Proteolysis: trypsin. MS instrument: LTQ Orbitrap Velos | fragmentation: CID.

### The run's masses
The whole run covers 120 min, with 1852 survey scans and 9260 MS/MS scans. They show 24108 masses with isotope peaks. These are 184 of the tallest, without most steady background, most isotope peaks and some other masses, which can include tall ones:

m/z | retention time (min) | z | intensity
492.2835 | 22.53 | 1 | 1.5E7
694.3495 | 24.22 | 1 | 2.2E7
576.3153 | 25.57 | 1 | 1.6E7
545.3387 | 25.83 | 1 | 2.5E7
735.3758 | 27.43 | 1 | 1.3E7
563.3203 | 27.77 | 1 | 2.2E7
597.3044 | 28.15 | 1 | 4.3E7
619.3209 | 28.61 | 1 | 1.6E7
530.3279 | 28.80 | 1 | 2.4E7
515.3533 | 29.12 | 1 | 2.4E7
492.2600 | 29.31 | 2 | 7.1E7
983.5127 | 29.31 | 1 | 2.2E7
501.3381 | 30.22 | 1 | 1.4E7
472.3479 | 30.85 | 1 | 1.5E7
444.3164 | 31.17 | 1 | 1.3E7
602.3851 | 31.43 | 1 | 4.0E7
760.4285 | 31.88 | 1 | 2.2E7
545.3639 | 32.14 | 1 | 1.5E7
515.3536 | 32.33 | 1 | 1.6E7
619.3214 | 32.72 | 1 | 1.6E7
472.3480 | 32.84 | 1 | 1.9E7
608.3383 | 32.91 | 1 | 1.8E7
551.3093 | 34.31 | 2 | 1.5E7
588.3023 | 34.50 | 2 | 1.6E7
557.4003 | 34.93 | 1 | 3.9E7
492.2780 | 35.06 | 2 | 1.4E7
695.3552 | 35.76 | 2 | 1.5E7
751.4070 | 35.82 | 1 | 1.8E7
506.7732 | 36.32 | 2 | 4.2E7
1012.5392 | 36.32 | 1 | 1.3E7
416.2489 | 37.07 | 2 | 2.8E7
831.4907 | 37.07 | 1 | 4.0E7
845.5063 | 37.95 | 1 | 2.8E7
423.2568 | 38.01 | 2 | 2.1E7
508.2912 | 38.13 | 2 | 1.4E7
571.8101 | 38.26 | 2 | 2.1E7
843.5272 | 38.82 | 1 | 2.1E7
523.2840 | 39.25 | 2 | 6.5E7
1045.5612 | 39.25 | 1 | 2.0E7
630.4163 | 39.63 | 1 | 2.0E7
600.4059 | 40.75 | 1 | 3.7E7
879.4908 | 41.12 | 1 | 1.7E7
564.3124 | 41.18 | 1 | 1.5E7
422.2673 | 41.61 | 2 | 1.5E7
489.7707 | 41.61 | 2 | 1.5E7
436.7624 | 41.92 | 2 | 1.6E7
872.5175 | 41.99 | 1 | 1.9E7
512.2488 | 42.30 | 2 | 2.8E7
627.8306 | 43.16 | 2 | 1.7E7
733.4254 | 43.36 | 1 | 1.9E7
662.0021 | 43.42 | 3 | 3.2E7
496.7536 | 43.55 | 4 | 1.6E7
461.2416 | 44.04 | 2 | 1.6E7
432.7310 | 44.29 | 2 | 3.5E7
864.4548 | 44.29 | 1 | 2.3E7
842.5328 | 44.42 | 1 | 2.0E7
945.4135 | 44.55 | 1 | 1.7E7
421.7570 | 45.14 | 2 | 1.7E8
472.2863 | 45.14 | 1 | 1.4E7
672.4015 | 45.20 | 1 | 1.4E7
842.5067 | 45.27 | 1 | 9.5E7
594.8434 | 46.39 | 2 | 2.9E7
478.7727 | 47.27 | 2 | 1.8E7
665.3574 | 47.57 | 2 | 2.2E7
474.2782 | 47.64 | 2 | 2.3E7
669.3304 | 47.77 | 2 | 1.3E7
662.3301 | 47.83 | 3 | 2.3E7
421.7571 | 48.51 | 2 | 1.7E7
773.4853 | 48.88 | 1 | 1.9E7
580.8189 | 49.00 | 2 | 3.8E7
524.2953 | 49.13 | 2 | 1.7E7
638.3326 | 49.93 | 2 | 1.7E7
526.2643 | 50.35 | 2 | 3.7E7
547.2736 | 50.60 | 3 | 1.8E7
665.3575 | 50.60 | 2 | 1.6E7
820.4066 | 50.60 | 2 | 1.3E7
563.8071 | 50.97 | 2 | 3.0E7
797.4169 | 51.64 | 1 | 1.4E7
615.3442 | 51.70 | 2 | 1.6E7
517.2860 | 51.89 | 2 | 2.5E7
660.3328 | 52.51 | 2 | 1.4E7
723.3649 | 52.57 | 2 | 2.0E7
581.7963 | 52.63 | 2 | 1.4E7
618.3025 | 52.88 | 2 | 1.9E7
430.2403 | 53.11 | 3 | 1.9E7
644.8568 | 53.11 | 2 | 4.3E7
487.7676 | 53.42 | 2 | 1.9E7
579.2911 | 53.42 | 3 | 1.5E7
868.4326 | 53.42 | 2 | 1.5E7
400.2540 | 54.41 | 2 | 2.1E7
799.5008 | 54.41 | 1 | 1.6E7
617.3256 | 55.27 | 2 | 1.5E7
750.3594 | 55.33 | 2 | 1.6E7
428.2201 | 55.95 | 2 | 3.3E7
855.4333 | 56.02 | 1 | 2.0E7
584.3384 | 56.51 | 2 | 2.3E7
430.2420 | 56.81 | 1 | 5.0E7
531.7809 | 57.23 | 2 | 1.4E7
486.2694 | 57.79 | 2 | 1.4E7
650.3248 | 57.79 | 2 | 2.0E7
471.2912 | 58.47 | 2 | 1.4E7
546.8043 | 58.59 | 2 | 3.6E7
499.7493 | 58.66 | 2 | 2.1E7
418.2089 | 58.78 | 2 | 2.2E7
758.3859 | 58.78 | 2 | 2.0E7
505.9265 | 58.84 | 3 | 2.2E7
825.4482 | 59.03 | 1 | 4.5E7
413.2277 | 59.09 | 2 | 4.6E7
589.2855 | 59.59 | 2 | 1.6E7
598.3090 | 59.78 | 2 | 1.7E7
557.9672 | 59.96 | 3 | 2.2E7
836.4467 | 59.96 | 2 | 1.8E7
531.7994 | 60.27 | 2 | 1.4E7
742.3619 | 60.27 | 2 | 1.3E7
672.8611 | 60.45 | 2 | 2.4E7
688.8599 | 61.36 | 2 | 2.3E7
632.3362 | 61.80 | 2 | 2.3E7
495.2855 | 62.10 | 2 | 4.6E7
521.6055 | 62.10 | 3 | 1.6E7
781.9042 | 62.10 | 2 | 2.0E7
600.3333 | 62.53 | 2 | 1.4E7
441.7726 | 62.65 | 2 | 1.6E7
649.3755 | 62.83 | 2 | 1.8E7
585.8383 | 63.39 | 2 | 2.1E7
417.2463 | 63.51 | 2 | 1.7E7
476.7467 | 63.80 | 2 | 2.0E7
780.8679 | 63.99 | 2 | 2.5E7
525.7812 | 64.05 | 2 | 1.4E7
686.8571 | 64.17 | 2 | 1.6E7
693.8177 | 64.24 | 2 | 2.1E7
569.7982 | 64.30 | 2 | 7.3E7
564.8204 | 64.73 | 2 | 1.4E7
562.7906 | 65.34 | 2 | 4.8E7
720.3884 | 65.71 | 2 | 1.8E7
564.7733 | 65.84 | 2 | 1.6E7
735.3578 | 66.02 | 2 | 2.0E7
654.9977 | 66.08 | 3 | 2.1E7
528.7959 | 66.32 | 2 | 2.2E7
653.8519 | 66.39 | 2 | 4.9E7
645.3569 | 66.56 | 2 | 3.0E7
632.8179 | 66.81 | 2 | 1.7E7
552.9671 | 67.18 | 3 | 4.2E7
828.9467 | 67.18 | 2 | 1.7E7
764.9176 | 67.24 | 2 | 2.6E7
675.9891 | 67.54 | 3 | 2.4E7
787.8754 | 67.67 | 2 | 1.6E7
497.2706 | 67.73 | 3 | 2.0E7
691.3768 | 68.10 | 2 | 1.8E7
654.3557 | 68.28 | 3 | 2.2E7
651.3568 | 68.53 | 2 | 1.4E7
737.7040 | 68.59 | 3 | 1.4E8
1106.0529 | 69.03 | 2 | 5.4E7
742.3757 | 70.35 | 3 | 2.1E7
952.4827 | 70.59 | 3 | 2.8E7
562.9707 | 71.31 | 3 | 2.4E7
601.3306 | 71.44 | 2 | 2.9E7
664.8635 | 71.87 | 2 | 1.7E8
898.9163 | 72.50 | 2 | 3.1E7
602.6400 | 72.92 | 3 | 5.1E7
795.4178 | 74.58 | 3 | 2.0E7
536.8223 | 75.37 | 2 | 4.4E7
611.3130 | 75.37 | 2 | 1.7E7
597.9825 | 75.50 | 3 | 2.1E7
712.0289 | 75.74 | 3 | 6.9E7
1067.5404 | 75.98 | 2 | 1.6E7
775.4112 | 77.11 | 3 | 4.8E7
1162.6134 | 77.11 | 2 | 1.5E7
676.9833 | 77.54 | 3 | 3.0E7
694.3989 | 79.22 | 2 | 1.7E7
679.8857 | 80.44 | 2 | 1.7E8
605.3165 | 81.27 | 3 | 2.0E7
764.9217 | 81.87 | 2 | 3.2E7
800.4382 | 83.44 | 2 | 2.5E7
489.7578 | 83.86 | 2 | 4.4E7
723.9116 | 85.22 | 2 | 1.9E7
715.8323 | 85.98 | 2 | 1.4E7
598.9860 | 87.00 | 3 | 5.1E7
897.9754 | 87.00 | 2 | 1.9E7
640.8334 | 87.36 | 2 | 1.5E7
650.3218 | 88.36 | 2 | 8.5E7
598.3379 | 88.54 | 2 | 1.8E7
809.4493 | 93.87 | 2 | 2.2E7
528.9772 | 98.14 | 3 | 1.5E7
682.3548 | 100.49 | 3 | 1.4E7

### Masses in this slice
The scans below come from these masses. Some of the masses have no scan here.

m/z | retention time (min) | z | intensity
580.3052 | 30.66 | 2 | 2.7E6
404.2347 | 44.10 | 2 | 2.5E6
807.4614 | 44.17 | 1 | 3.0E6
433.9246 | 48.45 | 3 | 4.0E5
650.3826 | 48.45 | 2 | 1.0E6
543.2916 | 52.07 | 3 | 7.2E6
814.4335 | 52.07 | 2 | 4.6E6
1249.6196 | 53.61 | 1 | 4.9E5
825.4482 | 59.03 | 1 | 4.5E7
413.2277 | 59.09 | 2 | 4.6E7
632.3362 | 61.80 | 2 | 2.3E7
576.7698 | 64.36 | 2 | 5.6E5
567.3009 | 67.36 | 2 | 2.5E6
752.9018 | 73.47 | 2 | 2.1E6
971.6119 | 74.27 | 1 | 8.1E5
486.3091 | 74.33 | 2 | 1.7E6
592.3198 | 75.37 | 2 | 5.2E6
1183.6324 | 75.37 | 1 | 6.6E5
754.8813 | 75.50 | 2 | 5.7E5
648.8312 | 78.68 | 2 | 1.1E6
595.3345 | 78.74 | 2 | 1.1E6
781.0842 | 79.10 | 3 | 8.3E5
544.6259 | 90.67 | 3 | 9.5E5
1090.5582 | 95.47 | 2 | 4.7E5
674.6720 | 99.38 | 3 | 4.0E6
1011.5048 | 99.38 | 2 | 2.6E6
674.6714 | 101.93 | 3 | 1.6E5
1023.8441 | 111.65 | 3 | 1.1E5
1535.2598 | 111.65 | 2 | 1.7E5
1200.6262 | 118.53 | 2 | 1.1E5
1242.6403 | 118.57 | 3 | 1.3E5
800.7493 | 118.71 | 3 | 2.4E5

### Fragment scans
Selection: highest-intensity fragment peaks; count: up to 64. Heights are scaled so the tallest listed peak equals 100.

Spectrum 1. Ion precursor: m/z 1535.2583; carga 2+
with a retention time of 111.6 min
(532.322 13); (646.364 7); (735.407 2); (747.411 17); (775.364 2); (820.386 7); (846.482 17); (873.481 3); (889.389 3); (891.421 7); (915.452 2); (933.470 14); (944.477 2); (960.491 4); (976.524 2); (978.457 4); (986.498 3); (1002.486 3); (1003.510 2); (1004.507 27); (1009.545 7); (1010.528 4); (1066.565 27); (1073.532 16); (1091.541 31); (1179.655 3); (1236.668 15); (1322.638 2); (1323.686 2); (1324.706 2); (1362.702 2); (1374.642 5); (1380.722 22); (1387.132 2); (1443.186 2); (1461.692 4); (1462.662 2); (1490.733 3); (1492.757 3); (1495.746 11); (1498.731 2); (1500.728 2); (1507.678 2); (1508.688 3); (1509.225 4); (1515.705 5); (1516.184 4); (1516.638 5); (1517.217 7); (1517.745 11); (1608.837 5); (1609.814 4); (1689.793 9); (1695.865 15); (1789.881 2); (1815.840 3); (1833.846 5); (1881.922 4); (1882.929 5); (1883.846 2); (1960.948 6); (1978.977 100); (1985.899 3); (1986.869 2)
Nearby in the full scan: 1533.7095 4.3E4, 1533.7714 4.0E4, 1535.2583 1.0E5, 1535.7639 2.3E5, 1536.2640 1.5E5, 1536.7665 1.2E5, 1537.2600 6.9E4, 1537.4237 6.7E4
Assigned peaks: y4+ (532.322); y5+ (646.364); y6+ (747.411); y7+ (846.482); y8+ (1009.545); y9+ (1066.565); y10+ (1179.655); y11+ (1236.668); y12+ (1323.686); y13+ (1380.722); y14+ (1495.746); y15+ (1608.837); y16+ (1695.865); y18+ (1881.922); y19+ (1978.977); y27++ (1443.186); b7+ (820.386); b8+ (933.470); b9+ (1004.507); b10+ (1091.541); b13+ (1374.642); b14+ (1461.692); b16+ (1689.793); b18+ (1833.846); y13-H2O+ (1362.702); y19-H2O+ (1960.948); y28-H2O++ (1490.733); b8-H2O+ (915.452); b9-H2O+ (986.498); b10-H2O+ (1073.532); b18-H2O+ (1815.840); y18+ 13C (1882.929)
Sequence: ALLEMDFLASPGESLDGSGLGYVTNPIFR
Assignment confidence: firm, 99%

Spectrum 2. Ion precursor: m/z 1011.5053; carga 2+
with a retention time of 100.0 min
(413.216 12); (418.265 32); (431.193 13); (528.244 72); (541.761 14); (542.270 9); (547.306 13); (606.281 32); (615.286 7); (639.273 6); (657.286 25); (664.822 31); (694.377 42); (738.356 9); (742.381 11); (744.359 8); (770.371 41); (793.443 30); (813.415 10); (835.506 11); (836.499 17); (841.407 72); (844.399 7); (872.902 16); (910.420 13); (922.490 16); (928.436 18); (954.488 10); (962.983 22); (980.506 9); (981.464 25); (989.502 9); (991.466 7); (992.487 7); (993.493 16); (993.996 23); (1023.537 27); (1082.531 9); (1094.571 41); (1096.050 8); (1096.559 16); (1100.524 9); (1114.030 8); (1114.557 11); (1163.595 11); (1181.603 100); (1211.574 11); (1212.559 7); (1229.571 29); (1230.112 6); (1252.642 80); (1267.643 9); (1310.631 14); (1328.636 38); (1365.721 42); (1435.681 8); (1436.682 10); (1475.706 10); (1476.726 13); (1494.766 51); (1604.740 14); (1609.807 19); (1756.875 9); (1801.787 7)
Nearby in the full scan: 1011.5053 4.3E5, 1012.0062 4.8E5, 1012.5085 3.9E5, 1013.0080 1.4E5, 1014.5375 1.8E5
Assigned peaks: y4+ (418.265); y5+ (547.306); y6+ (694.377); y7+ (793.443); y8+ (922.490); y9+ (1023.537); y10+ (1094.571); y11+ (1181.603); y12+ (1252.642); y13+ (1365.721); y14+ (1494.766); y18++ (962.983); b5+ (528.244); b6+ (657.286); b7+ (770.371); b8+ (841.407); b9+ (928.436); b11+ (1100.524); b12+ (1229.571); b13+ (1328.636); b14+ (1475.706); b15+ (1604.740); y11-H2O+ (1163.595); b6-H2O+ (639.273); b9-H2O+ (910.420); b10-H2O+ (981.464); b13-H2O+ (1310.631); a8+ (813.415); int(PGFE) (431.193)
Sequence: PPGFEELASATEVFETGIK
Assignment confidence: firm, 99%

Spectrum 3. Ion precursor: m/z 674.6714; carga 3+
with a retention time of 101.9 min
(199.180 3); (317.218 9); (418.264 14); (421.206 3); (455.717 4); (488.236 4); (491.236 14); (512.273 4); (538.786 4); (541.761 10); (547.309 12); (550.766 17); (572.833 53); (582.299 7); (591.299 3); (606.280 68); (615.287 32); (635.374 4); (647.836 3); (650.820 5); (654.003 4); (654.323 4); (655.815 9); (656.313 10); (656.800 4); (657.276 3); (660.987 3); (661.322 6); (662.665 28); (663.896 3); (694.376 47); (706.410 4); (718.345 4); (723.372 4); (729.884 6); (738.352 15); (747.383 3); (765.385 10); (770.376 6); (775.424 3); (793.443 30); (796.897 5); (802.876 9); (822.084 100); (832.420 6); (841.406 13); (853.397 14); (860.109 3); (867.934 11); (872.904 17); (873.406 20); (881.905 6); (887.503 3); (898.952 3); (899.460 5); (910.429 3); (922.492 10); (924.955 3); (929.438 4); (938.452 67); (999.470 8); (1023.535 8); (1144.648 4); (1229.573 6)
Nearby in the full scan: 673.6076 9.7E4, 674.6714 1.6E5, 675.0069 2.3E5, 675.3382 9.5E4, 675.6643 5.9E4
The same neutral mass as scan 2, in a different charge state, but 2 min later. The peaks in common include that scan's b8+, b12+, y4+, y5+, y6+, y7+, y8+ and y9+.
Assigned peaks: y3+ (317.218); y4+ (418.264); y5+ (547.309); y6+ (694.376); y7+ (793.443); y8+ (922.492); y9+ (1023.535); y9++ (512.273); y11++ (591.299); b6+ (657.276); b7+ (770.376); b8+ (841.406); b10+ (999.470); b12+ (1229.573); y7-H2O+ (775.424); y10-H2O++ (538.786); y11-H2O++ (582.299); b9-H2O+ (910.429)
Sequence: PPGFEELASATEVFETGIK
Assignment confidence: firm, 99%

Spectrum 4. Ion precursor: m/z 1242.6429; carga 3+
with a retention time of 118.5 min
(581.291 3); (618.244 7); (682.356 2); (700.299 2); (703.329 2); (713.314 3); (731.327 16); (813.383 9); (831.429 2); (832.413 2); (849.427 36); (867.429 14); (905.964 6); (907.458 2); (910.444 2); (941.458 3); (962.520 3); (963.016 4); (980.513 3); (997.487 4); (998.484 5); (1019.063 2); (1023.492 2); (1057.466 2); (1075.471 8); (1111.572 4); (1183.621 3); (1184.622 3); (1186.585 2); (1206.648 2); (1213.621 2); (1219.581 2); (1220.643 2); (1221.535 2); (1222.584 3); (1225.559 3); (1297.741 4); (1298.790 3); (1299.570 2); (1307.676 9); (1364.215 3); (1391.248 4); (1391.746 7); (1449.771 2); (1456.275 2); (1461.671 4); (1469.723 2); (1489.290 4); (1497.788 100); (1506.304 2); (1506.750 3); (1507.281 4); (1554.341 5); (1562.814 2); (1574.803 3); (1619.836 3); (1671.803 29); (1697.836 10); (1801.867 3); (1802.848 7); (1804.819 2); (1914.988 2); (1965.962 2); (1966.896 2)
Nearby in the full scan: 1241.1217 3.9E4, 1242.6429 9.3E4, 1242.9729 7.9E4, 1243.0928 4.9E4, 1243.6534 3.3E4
Assigned peaks: y7+ (867.429); y8+ (980.513); y14+ (1697.836); y14++ (849.427); y15++ (905.964); y16++ (962.520); y17++ (1019.063); y20++ (1183.621); y22++ (1307.676); y23++ (1364.215); y26++ (1497.788); y27++ (1554.341); b5+ (618.244); b6+ (731.327); b8+ (941.458); b9+ (998.484); b10+ (1111.572); b16+ (1801.867); b17+ (1914.988); y26-NH3++ (1489.290); b6-H2O+ (713.314); b15-NH3+ (1671.803); a6+ (703.329); y16++ 13C (963.016)
Sequence: MLDEQ[+0.9840]IPLGLTFDDVILIPQYSELLPHEVETR via the M+1 peak
Assignment confidence: good, 90%

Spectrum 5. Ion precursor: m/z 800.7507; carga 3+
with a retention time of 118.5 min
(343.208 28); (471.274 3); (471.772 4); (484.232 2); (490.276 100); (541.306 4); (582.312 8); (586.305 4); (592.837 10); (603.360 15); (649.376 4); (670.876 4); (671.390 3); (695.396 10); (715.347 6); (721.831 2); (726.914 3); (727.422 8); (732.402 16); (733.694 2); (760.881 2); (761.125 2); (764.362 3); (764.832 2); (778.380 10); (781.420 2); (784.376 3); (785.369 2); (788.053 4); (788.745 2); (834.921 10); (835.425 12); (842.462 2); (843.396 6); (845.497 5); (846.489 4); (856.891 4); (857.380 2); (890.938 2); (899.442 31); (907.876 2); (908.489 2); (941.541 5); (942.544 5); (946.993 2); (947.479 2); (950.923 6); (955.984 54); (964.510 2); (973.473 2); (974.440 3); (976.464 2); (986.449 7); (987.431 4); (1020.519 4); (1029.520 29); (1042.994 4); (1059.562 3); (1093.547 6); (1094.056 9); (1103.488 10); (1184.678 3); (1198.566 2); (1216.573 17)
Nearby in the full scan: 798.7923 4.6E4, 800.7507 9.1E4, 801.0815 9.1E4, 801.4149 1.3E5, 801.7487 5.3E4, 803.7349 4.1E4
Assigned peaks: y3+ (343.208); y4+ (490.276); y5+ (603.360); y6+ (732.402); y10++ (592.837); y11++ (649.376); y16++ (964.510); y18++ (1093.547); b5+ (586.305); b6+ (715.347); b8+ (974.440); b9+ (1103.488); b10+ (1216.573); y8-NH3+ (941.541); y8-NH3++ (471.274); y17-NH3++ (1020.519); b10-H2O+ (1198.566); int(PELLE) (582.312); int(PELLEL) (695.396); y8-NH3+ 13C (942.544); y18++ 13C (1094.056)
Sequence: TIEELEQMELPELLELFPAR
Assignment confidence: firm, 99%

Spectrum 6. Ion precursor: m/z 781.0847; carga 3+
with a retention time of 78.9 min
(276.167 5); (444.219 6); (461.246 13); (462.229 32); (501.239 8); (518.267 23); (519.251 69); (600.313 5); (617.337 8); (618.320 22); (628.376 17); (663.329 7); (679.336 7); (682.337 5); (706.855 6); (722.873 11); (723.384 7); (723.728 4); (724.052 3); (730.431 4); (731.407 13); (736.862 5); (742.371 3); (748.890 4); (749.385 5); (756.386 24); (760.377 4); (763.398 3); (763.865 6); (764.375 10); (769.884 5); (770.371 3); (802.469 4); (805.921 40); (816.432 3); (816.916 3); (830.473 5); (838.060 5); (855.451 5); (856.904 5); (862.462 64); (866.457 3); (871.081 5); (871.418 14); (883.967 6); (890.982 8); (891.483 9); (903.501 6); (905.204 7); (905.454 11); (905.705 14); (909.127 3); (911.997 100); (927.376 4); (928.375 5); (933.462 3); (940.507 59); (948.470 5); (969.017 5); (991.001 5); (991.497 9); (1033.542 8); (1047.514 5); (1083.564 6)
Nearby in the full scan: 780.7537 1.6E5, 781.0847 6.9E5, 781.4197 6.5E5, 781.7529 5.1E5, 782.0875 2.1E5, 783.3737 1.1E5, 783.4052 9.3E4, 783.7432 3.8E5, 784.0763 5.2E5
Assigned peaks: y2+ (276.167); y4+ (462.229); y5+ (519.251); y6+ (618.320); y7+ (731.407); y8+ (830.473); b14++ (706.855); b15++ (756.386); b16++ (805.921); b17++ (862.462); b18++ (911.997); b19++ (940.507); b20++ (969.017); b21++ (1033.542); y4-H2O+ (444.219); y5-H2O+ (501.239); y6-H2O+ (600.313)
Sequence: ALADAGIEASRIDEVVLVGGQ[+0.9840]TR
Assignment confidence: fair, 80%
Alternative assignments: ALADAGIEASRIDEVVLVGGQTR[+0.9840], speculative, 5%; another sequence or form, speculative, 15%

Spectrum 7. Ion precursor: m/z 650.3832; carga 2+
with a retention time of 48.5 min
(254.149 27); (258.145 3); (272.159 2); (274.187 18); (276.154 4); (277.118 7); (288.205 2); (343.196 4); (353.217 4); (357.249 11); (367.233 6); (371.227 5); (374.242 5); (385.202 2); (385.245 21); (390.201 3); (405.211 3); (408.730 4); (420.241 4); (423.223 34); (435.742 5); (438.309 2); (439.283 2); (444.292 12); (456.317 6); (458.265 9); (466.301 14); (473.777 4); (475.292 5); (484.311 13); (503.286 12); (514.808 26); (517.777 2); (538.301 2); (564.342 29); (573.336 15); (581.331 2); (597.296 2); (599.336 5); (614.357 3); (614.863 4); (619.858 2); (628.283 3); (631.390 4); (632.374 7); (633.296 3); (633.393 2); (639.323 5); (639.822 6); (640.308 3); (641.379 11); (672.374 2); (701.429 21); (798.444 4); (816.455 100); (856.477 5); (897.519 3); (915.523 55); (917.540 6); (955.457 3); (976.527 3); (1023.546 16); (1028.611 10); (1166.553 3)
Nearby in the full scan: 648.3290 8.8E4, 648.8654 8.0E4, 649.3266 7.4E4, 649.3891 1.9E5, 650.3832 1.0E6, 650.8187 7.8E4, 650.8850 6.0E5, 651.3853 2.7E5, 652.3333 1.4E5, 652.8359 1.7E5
Assigned peaks: y2+ (274.187); y4+ (444.292); y5+ (573.336); y6+ (701.429); y7+ (816.455); y7++ (408.730); y8+ (915.523); y8++ (458.265); y9+ (1028.611); y9++ (514.808); y10++ (564.342); y11++ (614.863); b3+ (272.159); b4+ (385.245); b5+ (484.311); b6+ (599.336); b8+ (856.477); y7-H2O+ (798.444); y8-H2O+ (897.519); b3-H2O+ (254.149); b4-H2O+ (367.233); b5-H2O+ (466.301); b6-H2O+ (581.331); a4+ (357.249); a5+ (456.317); precursor-H2O++ (641.379); int(KE) (258.145); int(VDK) (343.196)
Sequence: ATVIVDKEGIVR
Assignment confidence: firm, 99%

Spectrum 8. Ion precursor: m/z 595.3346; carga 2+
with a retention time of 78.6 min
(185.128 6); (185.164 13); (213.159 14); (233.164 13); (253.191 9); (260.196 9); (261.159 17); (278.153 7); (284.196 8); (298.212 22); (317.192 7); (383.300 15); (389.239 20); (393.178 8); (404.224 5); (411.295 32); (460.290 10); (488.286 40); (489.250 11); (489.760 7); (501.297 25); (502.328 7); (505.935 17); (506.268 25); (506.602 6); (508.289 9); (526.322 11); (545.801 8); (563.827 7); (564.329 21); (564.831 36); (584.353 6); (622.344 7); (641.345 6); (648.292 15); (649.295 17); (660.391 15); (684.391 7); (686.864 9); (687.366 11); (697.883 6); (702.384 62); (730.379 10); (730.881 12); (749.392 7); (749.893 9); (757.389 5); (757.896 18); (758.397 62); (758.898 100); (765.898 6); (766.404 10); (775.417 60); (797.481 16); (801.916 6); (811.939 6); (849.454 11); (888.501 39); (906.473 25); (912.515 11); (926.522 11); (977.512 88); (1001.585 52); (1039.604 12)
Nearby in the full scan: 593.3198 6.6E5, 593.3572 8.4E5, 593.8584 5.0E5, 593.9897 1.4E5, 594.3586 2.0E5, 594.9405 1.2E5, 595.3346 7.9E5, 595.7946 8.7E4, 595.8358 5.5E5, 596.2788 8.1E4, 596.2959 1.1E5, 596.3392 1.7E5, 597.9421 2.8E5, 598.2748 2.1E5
Assigned peaks: y2+ (278.153); y3+ (393.178); y6+ (702.384); y7+ (849.454); y8+ (906.473); y9+ (977.512); y10++ (545.801); b2+ (213.159); b3+ (284.196); b5+ (488.286); b9+ (912.515); a2+ (185.164); a5+ (460.290)
Sequence: VLAGFPIVDMK
Assignment confidence: firm, 99%

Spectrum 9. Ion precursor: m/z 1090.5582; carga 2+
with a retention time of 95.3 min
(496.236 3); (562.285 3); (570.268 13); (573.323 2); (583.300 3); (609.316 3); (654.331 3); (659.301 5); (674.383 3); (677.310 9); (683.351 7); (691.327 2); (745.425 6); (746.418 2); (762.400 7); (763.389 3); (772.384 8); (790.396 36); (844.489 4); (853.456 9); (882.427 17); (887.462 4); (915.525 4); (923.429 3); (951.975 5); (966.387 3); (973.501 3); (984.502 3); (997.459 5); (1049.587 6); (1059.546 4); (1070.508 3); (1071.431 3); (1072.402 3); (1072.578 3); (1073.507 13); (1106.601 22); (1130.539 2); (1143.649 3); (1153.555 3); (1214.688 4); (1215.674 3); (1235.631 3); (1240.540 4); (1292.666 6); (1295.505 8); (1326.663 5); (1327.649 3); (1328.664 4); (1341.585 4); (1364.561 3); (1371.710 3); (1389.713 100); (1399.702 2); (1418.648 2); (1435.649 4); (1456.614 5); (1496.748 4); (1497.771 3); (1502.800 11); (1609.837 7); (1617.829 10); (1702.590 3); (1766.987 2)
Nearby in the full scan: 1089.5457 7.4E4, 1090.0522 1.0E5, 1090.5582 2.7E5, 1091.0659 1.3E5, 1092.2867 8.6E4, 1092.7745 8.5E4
Assigned peaks: no ion series assigned
Sequence: no confident match

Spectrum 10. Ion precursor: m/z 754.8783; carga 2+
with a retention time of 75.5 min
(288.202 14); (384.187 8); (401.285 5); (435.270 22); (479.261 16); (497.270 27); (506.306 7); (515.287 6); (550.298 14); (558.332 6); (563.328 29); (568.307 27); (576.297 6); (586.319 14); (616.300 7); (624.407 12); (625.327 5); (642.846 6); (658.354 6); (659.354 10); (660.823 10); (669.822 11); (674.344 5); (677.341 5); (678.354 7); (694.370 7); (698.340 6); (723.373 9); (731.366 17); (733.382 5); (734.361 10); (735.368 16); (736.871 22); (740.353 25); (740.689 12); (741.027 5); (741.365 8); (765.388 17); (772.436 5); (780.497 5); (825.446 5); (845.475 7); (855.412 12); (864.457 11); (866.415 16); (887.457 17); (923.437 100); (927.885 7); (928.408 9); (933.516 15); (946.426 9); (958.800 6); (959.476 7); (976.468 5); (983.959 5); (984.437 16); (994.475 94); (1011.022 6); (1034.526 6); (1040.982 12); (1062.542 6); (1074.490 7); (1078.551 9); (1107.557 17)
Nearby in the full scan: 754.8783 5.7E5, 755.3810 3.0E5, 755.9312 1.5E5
Assigned peaks: y2+ (288.202); y3+ (435.270); y4+ (506.306); y5+ (563.328); y6+ (694.370); y8+ (866.415); y9+ (923.437); y10+ (994.475); y11+ (1107.557); y14++ (669.822); y15++ (698.340); b6+ (515.287); b7+ (586.319); b11+ (946.426); b13+ (1074.490); y6-NH3+ (677.341); y7-NH3+ (734.361); y14-H2O++ (660.823); b5-H2O+ (384.187); b6-H2O+ (497.270); b7-H2O+ (568.307); b8-H2O+ (625.327); b9-H2O+ (740.353); b11-H2O+ (928.408)
Sequence: LGSGSIAGN[+0.9840]GMGAFLR
Assignment confidence: good, 95%

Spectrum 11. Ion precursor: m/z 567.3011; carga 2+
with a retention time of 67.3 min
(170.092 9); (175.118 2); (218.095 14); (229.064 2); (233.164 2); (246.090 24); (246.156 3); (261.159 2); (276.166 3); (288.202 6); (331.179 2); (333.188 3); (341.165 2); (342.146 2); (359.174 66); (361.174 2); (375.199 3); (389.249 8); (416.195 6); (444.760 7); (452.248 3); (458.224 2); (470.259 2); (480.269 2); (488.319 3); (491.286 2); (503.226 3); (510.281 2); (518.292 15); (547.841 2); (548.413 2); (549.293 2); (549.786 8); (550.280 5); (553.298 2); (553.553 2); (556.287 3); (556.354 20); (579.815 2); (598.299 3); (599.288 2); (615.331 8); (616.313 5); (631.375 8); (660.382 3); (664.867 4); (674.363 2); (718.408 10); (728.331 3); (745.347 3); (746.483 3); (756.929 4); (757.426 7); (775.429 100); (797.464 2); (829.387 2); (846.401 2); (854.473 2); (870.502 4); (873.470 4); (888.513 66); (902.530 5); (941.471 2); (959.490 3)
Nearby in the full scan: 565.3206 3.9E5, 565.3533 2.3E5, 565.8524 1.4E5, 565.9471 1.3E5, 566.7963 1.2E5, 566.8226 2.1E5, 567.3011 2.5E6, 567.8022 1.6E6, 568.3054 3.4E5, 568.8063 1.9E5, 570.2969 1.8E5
Assigned peaks: y1+ (175.118); y2+ (288.202); y3+ (389.249); y4+ (518.292); y5+ (631.375); y6+ (718.408); y7+ (775.429); y8+ (888.513); y8++ (444.760); y9++ (510.281); b2+ (246.090); b3+ (359.174); b4+ (416.195); b5+ (503.226); b6+ (616.313); b7+ (745.347); b8+ (846.401); b9+ (959.490); y8-H2O+ (870.502); b2-NH3+ (229.064); b3-H2O+ (341.165); b3-NH3+ (342.146); b6-H2O+ (598.299); b6-NH3+ (599.288); b7-NH3+ (728.331); b9-H2O+ (941.471); a2+ (218.095); a3+ (331.179)
Sequence: NMIGSLETIR
Assignment confidence: firm, 99%

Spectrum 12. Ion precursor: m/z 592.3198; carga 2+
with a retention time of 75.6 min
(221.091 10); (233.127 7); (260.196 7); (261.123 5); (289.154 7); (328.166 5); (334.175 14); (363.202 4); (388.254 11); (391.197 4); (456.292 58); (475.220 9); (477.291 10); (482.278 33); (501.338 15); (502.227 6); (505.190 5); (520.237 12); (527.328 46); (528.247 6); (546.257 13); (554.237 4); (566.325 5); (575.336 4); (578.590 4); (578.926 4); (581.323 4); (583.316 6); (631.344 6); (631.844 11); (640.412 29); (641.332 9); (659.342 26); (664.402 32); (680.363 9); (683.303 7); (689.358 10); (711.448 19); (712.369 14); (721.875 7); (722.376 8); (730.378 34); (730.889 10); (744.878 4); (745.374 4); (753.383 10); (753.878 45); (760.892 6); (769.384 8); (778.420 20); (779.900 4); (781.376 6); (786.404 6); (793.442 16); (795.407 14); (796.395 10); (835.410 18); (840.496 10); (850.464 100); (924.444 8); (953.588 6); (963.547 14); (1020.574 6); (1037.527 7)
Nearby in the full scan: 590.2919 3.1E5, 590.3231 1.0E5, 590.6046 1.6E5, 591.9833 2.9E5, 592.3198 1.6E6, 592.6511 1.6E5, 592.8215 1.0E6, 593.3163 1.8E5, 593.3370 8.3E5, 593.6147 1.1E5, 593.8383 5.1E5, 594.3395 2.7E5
Assigned peaks: y2+ (260.196); y3+ (388.254); y4+ (501.338); y5+ (664.402); y6+ (793.442); y7+ (850.464); y8+ (963.547); y8++ (482.278); y9+ (1020.574); b2+ (221.091); b3+ (334.175); b4+ (391.197); b5+ (520.237); b6+ (683.303); b8+ (924.444); b9+ (1037.527); b5-H2O+ (502.227); a4+ (363.202); precursor-H2O++ (583.316)
Sequence: YGIGEYLQLK
Assignment confidence: firm, 99%

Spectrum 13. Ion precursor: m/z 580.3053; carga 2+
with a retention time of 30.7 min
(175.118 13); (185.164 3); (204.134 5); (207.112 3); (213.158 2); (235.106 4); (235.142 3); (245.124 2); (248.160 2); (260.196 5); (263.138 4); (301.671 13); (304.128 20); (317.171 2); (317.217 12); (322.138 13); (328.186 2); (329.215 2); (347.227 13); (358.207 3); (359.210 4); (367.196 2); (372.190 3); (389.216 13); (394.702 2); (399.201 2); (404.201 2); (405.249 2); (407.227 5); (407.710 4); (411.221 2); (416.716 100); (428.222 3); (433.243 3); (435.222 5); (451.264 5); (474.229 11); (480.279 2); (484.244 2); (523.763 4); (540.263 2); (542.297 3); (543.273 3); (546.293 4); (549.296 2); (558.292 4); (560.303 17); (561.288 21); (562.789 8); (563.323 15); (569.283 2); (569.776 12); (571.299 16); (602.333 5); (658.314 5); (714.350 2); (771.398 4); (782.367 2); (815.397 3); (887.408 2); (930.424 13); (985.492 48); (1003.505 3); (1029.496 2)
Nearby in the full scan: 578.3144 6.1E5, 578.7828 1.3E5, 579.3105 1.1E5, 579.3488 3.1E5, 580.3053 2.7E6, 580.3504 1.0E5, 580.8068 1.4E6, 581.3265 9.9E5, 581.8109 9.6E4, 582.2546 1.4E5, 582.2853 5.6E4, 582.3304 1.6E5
Assigned peaks: y1+ (175.118); y3+ (389.216); y5+ (602.333); y5++ (301.671); y7++ (416.716); y8++ (474.229); y9++ (523.763); b2+ (213.158); b3+ (328.186); b7+ (771.398); b9+ (985.492); y3-NH3+ (372.190); y6-NH3+ (714.350); y7-NH3+ (815.397); y7-H2O++ (407.710); y8-NH3+ (930.424); y9-NH3+ (1029.496); b4-H2O+ (411.221); b5-H2O+ (540.263); b9-H2O++ (484.244); a2+ (185.164); precursor-H2O++ (571.299); int(GRVD) (428.222)
Sequence: IVDTEGRVDR
Assignment confidence: firm, 99%

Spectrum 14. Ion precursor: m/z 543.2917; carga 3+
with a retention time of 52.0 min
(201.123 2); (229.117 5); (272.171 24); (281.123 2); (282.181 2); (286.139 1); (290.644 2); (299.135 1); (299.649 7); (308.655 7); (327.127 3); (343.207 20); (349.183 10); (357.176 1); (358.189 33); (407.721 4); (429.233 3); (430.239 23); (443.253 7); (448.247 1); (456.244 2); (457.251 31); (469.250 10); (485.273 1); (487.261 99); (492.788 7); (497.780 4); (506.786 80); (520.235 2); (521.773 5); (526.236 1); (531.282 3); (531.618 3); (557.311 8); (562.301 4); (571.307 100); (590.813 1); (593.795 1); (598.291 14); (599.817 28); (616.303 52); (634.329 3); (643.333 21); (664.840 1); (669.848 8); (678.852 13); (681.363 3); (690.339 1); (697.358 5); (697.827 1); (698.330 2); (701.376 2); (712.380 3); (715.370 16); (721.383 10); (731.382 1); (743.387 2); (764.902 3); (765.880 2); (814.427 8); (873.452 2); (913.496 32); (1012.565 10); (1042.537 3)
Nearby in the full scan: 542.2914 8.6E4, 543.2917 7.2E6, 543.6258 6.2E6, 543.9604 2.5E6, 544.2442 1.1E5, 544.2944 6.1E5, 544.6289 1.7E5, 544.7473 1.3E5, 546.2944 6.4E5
Assigned peaks: y2+ (272.171); y3+ (343.207); y4+ (430.239); y5+ (487.261); y6+ (616.303); y6++ (308.655); y7+ (715.370); y7++ (358.189); y13++ (664.840); y14++ (721.383); y15++ (764.902); b4+ (429.233); b7+ (743.387); b8+ (814.427); b8++ (407.721); b9+ (913.496); b9++ (457.251); b10+ (1012.565); b10++ (506.786); b11++ (571.307); b12++ (599.817); b13++ (643.333); b14++ (678.852); y5-H2O+ (469.250); y6-H2O+ (598.291); y6-H2O++ (299.649); y7-H2O+ (697.358); y7-H2O++ (349.183); y14-H2O++ (712.380); b3-H2O+ (282.181); b9-H2O++ (448.247); b10-H2O++ (497.780); b11-H2O++ (562.301); b12-H2O++ (590.813); b13-H2O++ (634.329); b14-H2O++ (669.848); int(SL) (201.123); int(VE) (229.117); int(VEG) (286.139); int(GEAV) (357.176)
Sequence: VSLEKGEAVVEGSAPR
Assignment confidence: firm, 99%

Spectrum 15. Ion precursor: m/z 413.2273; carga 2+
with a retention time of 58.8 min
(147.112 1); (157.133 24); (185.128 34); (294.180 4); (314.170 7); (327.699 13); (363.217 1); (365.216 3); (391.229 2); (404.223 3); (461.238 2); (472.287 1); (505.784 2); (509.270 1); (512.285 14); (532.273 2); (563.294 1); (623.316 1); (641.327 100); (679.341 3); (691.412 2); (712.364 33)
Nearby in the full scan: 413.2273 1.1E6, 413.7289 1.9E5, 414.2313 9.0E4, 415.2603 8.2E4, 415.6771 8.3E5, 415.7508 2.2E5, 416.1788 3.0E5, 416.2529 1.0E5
Assigned peaks: y1+ (147.112); y2+ (294.180); y3+ (365.216); y4+ (512.285); y5+ (641.327); y6+ (712.364); b2+ (185.128); b3+ (314.170); b4+ (461.238); b5+ (532.273); b6+ (679.341); y5-H2O+ (623.316); a2+ (157.133); precursor-H2O++ (404.223)
Sequence: IAEFAFK
Assignment confidence: firm, 99%

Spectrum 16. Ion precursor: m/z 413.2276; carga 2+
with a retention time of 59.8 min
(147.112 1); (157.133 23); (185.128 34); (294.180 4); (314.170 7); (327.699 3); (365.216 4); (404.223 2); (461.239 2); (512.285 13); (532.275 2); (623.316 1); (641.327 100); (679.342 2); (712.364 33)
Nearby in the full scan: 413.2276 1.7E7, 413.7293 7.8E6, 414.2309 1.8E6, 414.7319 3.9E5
Same precursor as scan 15. Recurring here: that scan's b5+, b6+, y1+, y2+, y3+, y4+, y5+ and y6+.
Assigned peaks: y1+ (147.112); y2+ (294.180); y3+ (365.216); y4+ (512.285); y5+ (641.327); y6+ (712.364); b2+ (185.128); b3+ (314.170); b4+ (461.239); b5+ (532.275); b6+ (679.342); y5-H2O+ (623.316); a2+ (157.133); precursor-H2O++ (404.223)
Sequence: IAEFAFK
Assignment confidence: firm, 99%

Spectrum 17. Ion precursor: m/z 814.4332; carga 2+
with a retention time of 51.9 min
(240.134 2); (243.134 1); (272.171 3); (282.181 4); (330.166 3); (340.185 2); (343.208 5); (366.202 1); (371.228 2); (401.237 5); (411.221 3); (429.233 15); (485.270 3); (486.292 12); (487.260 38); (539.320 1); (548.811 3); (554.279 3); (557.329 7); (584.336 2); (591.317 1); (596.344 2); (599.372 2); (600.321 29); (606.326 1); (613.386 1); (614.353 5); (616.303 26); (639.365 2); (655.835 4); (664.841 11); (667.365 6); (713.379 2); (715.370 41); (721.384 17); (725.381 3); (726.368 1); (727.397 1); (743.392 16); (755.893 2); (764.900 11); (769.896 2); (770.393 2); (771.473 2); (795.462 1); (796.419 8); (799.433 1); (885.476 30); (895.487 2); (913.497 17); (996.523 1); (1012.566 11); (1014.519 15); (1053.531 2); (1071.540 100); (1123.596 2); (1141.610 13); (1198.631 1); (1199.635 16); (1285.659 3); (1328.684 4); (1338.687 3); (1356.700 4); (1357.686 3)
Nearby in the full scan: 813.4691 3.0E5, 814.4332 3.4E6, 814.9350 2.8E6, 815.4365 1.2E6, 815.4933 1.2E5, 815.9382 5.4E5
Same neutral mass as scan 14, at another charge and at about the same time. The peaks in common include scan 14's y2+, y3+, y5+, y6+, y7+, y13++, y14++ and y15++.
Assigned peaks: y2+ (272.171); y3+ (343.208); y5+ (487.260); y6+ (616.303); y7+ (715.370); y9+ (885.476); y10+ (1014.519); y11+ (1071.540); y12+ (1199.635); y12++ (600.321); y13+ (1328.684); y13++ (664.841); y14++ (721.384); y15++ (764.900); b4+ (429.233); b5+ (557.329); b6+ (614.353); b7+ (743.392); b9+ (913.497); b10+ (1012.566); b11+ (1141.610); b12+ (1198.631); b13+ (1285.659); b14+ (1356.700); y11-H2O+ (1053.531); y13-H2O++ (655.835); y15-H2O++ (755.893); b3-H2O+ (282.181); b4-H2O+ (411.221); b5-H2O+ (539.320); b6-H2O+ (596.344); b7-H2O+ (725.381); b7-NH3+ (726.368); b8-H2O+ (796.419); b9-H2O+ (895.487); b11-H2O+ (1123.596); b14-H2O+ (1338.687); a4+ (401.237); int(LE) (243.134); int(SLE) (330.166); int(LEK) (371.228)
Sequence: VSLEKGEAVVEGSAPR
Assignment confidence: firm, 99%

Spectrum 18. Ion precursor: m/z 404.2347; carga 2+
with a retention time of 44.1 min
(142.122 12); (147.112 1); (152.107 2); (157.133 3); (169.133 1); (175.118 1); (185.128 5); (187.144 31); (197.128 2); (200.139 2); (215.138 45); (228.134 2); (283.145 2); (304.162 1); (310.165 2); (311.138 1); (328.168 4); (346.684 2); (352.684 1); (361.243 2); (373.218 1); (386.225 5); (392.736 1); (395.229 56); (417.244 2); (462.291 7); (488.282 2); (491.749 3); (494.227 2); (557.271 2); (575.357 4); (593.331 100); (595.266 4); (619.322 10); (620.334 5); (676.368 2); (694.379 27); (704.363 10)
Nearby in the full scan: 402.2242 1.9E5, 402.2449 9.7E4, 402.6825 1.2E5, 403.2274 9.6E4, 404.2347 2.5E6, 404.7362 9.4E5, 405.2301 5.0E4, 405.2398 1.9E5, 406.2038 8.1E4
Assigned peaks: y1+ (147.112); y3+ (361.243); y4+ (462.291); y5+ (593.331); y6+ (694.379); b2+ (215.138); y6-H2O+ (676.368); b2-H2O+ (197.128); b3-H2O+ (328.168); a2+ (187.144); precursor-H2O++ (395.229)
Sequence: ITMTTLK
Assignment confidence: good, 85%
Alternative assignments: another sequence or form, speculative, 15%

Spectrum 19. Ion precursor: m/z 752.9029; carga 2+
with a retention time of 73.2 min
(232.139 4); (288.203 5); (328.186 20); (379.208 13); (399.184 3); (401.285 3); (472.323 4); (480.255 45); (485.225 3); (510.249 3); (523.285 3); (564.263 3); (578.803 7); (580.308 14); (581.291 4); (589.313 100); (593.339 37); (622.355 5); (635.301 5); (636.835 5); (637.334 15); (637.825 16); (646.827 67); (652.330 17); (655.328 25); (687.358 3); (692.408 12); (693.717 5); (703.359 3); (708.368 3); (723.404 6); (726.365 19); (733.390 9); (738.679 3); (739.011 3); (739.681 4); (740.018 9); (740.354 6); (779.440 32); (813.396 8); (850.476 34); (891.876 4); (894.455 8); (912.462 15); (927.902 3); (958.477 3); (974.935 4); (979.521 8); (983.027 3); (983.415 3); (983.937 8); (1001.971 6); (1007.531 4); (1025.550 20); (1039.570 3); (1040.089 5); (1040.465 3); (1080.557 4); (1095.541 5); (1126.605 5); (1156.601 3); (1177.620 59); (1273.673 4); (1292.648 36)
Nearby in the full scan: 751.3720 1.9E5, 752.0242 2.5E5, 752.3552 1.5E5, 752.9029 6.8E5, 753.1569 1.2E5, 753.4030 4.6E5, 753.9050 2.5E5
Assigned peaks: y2+ (232.139); y3+ (379.208); y4+ (480.255); y5+ (593.339); y6+ (692.408); y7+ (779.440); y8+ (850.476); y9+ (979.521); y10+ (1080.557); y11+ (1177.620); y11++ (589.313); y12+ (1292.648); y12++ (646.827); b3+ (328.186); b6+ (655.328); b7+ (726.365); b8+ (813.396); b9+ (912.462); b10+ (1025.550); b11+ (1126.605); b12+ (1273.673); y11-H2O++ (580.308); y12-H2O++ (637.825); b9-H2O+ (894.455); b10-H2O+ (1007.531); int(PTEA) (399.184)
Sequence: VLDPTEASVITFGR
Assignment confidence: firm, 99%

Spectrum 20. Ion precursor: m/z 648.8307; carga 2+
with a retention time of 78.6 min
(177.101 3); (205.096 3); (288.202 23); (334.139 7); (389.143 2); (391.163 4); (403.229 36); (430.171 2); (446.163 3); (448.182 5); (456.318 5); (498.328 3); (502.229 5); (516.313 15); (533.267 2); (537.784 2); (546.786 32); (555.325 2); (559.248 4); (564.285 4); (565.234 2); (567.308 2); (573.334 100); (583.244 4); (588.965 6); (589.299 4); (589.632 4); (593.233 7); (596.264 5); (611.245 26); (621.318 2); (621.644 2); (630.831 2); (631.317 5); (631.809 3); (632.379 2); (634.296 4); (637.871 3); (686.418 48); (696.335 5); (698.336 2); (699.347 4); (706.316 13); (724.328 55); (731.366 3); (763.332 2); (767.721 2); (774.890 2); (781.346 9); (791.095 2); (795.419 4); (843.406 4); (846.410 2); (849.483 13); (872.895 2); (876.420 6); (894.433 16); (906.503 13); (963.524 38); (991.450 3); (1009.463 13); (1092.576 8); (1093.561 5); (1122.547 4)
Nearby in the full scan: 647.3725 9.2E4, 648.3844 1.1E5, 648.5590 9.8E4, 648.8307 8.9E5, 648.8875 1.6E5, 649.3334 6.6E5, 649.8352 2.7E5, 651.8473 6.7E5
Assigned peaks: y2+ (288.202); y3+ (403.229); y4+ (516.313); y5+ (573.334); y6+ (686.418); y7+ (849.483); y8+ (906.503); y9+ (963.524); y10++ (546.786); b2+ (205.096); b3+ (334.139); b4+ (391.163); b5+ (448.182); b6+ (611.245); b7+ (724.328); b8+ (781.346); b9+ (894.433); b10+ (1009.463); b11+ (1122.547); y5-H2O+ (555.325); y10-H2O++ (537.784); b5-H2O+ (430.171); b6-H2O+ (593.233); b7-H2O+ (706.316); b8-H2O+ (763.332); b9-H2O+ (876.420); b10-H2O+ (991.450); a2+ (177.101); a7+ (696.335)
Sequence: GFEGGYLGLDLR
Assignment confidence: firm, 99%

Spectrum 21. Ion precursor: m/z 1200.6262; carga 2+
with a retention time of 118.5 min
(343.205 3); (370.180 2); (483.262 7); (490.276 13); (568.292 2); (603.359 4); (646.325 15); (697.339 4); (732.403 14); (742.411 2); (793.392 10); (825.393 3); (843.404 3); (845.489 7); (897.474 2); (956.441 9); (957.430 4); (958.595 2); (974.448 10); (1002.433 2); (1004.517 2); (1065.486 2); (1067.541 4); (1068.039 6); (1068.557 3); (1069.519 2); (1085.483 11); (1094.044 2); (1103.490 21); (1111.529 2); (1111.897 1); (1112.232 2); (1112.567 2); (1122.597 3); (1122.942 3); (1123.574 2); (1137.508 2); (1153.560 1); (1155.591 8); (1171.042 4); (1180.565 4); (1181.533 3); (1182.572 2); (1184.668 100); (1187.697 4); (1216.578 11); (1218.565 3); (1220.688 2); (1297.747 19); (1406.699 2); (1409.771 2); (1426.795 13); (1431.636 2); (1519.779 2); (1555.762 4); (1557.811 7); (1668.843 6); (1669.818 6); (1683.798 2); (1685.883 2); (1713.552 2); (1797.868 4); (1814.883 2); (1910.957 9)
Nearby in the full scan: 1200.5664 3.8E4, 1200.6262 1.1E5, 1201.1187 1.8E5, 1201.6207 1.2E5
Same neutral mass as scan 5, at another charge and at about the same time. The peaks in common include scan 5's b8+, b9+, b10+, y3+, y4+, y5+ and y6+.
Assigned peaks: y3+ (343.205); y4+ (490.276); y5+ (603.359); y6+ (732.403); y7+ (845.489); y10+ (1184.668); y11+ (1297.747); y12+ (1426.795); y13+ (1557.811); y14+ (1685.883); b7+ (843.404); b8+ (974.448); b9+ (1103.490); b10+ (1216.578); b13+ (1555.762); b14+ (1668.843); b15+ (1797.868); b16+ (1910.957); y12-NH3+ (1409.771); b5-H2O+ (568.292); b6-H2O+ (697.339); b7-H2O+ (825.393); b8-H2O+ (956.441); b8-NH3+ (957.430); b9-H2O+ (1085.483)
Sequence: TIEELEQMELPELLELFPAR
Assignment confidence: good, 90%

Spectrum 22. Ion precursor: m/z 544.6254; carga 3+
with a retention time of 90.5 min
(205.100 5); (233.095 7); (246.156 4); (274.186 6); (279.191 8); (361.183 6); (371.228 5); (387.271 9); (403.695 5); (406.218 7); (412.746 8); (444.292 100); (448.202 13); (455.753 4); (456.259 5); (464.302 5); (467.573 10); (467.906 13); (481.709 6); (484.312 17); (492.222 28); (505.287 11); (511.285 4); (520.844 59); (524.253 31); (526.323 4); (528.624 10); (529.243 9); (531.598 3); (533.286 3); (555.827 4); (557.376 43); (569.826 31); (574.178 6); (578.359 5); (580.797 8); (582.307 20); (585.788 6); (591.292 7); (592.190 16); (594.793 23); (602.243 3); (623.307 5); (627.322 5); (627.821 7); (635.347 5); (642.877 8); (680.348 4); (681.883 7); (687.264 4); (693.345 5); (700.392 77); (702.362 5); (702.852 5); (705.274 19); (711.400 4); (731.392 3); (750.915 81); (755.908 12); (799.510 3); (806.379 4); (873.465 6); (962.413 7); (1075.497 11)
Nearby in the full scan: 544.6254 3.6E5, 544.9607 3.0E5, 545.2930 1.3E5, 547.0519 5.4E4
Assigned peaks: y2+ (274.186); y3+ (387.271); y4+ (444.292); y5+ (557.376); y5++ (279.191); y8++ (464.302); y9++ (520.844); y10++ (578.359); y11++ (642.877); y12++ (700.392); y13++ (750.915); b2+ (233.095); b5+ (592.190); b6+ (705.274); b8+ (962.413); b8++ (481.709); b9+ (1075.497); b10++ (594.793); b11++ (623.307); b5-H2O+ (574.178); b6-H2O+ (687.264); b9-H2O++ (529.243); b10-H2O++ (585.788); a2+ (205.100); int(IKE) (371.228); int(IKEI) (484.312)
Sequence: MTN[+0.9840]EDIKEILGLVR
Assignment confidence: firm, 99%

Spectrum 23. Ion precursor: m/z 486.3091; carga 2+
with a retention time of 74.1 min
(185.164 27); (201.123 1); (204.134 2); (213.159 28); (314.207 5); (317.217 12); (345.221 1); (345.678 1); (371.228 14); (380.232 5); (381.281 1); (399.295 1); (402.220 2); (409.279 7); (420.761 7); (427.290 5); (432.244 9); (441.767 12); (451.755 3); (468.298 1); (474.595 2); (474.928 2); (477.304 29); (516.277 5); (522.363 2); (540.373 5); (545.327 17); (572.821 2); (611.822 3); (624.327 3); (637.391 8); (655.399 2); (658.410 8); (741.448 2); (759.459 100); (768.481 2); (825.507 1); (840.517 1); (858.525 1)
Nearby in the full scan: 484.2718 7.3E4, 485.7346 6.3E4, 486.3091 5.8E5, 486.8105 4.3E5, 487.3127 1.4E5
Assigned peaks: y2+ (204.134); y3+ (317.217); y4+ (432.244); y5+ (545.327); y6+ (658.410); y7+ (759.459); y7++ (380.232); y8+ (858.525); b2+ (213.159); b3+ (314.207); b4+ (427.290); b5+ (540.373); b6+ (655.399); b7+ (768.481); b8+ (825.507); y7-H2O+ (741.448); y7-H2O++ (371.228); y8-H2O+ (840.517); y8-H2O++ (420.761); b4-H2O+ (409.279); b5-H2O+ (522.363); b6-H2O+ (637.391); a2+ (185.164); a4+ (399.295); precursor-H2O++ (477.304); int(VT) (201.123)
Sequence: LVTLLDIGK
Assignment confidence: firm, 99%

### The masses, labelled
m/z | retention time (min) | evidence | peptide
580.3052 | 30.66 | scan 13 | IVDTEGRVDR
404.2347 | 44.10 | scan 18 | ITMTTLK
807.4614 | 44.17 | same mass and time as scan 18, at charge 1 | ITMTTLK
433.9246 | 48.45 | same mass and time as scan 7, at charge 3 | ATVIVDKEGIVR
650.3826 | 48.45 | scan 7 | ATVIVDKEGIVR
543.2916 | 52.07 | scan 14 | VSLEKGEAVVEGSAPR
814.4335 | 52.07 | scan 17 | VSLEKGEAVVEGSAPR
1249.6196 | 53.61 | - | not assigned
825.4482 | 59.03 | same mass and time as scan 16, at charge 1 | IAEFAFK
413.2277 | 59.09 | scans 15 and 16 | IAEFAFK
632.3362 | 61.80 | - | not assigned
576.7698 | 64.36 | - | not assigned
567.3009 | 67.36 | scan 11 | NMIGSLETIR
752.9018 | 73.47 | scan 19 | VLDPTEASVITFGR
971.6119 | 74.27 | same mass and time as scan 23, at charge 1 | LVTLLDIGK
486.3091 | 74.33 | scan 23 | LVTLLDIGK
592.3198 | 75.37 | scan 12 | YGIGEYLQLK
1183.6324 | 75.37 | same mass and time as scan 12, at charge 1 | YGIGEYLQLK
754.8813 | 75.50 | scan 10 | LGSGSIAGN[+0.9840]GMGAFLR
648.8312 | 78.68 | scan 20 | GFEGGYLGLDLR
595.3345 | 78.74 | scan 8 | VLAGFPIVDMK
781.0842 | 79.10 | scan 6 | ALADAGIEASRIDEVVLVGGQ[+0.9840]TR (site uncertain)
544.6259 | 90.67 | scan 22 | MTN[+0.9840]EDIKEILGLVR
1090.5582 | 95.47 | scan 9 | not assigned
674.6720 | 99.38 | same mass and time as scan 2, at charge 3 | PPGFEELASATEVFETGIK
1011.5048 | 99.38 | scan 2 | PPGFEELASATEVFETGIK
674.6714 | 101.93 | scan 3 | PPGFEELASATEVFETGIK
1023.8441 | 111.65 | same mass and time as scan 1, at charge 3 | ALLEMDFLASPGESLDGSGLGYVTNPIFR
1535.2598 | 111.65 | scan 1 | ALLEMDFLASPGESLDGSGLGYVTNPIFR
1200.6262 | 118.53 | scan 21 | TIEELEQMELPELLELFPAR
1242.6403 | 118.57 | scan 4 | MLDEQ[+0.9840]IPLGLTFDDVILIPQYSELLPHEVETR via the M+1 peak
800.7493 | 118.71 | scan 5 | TIEELEQMELPELLELFPAR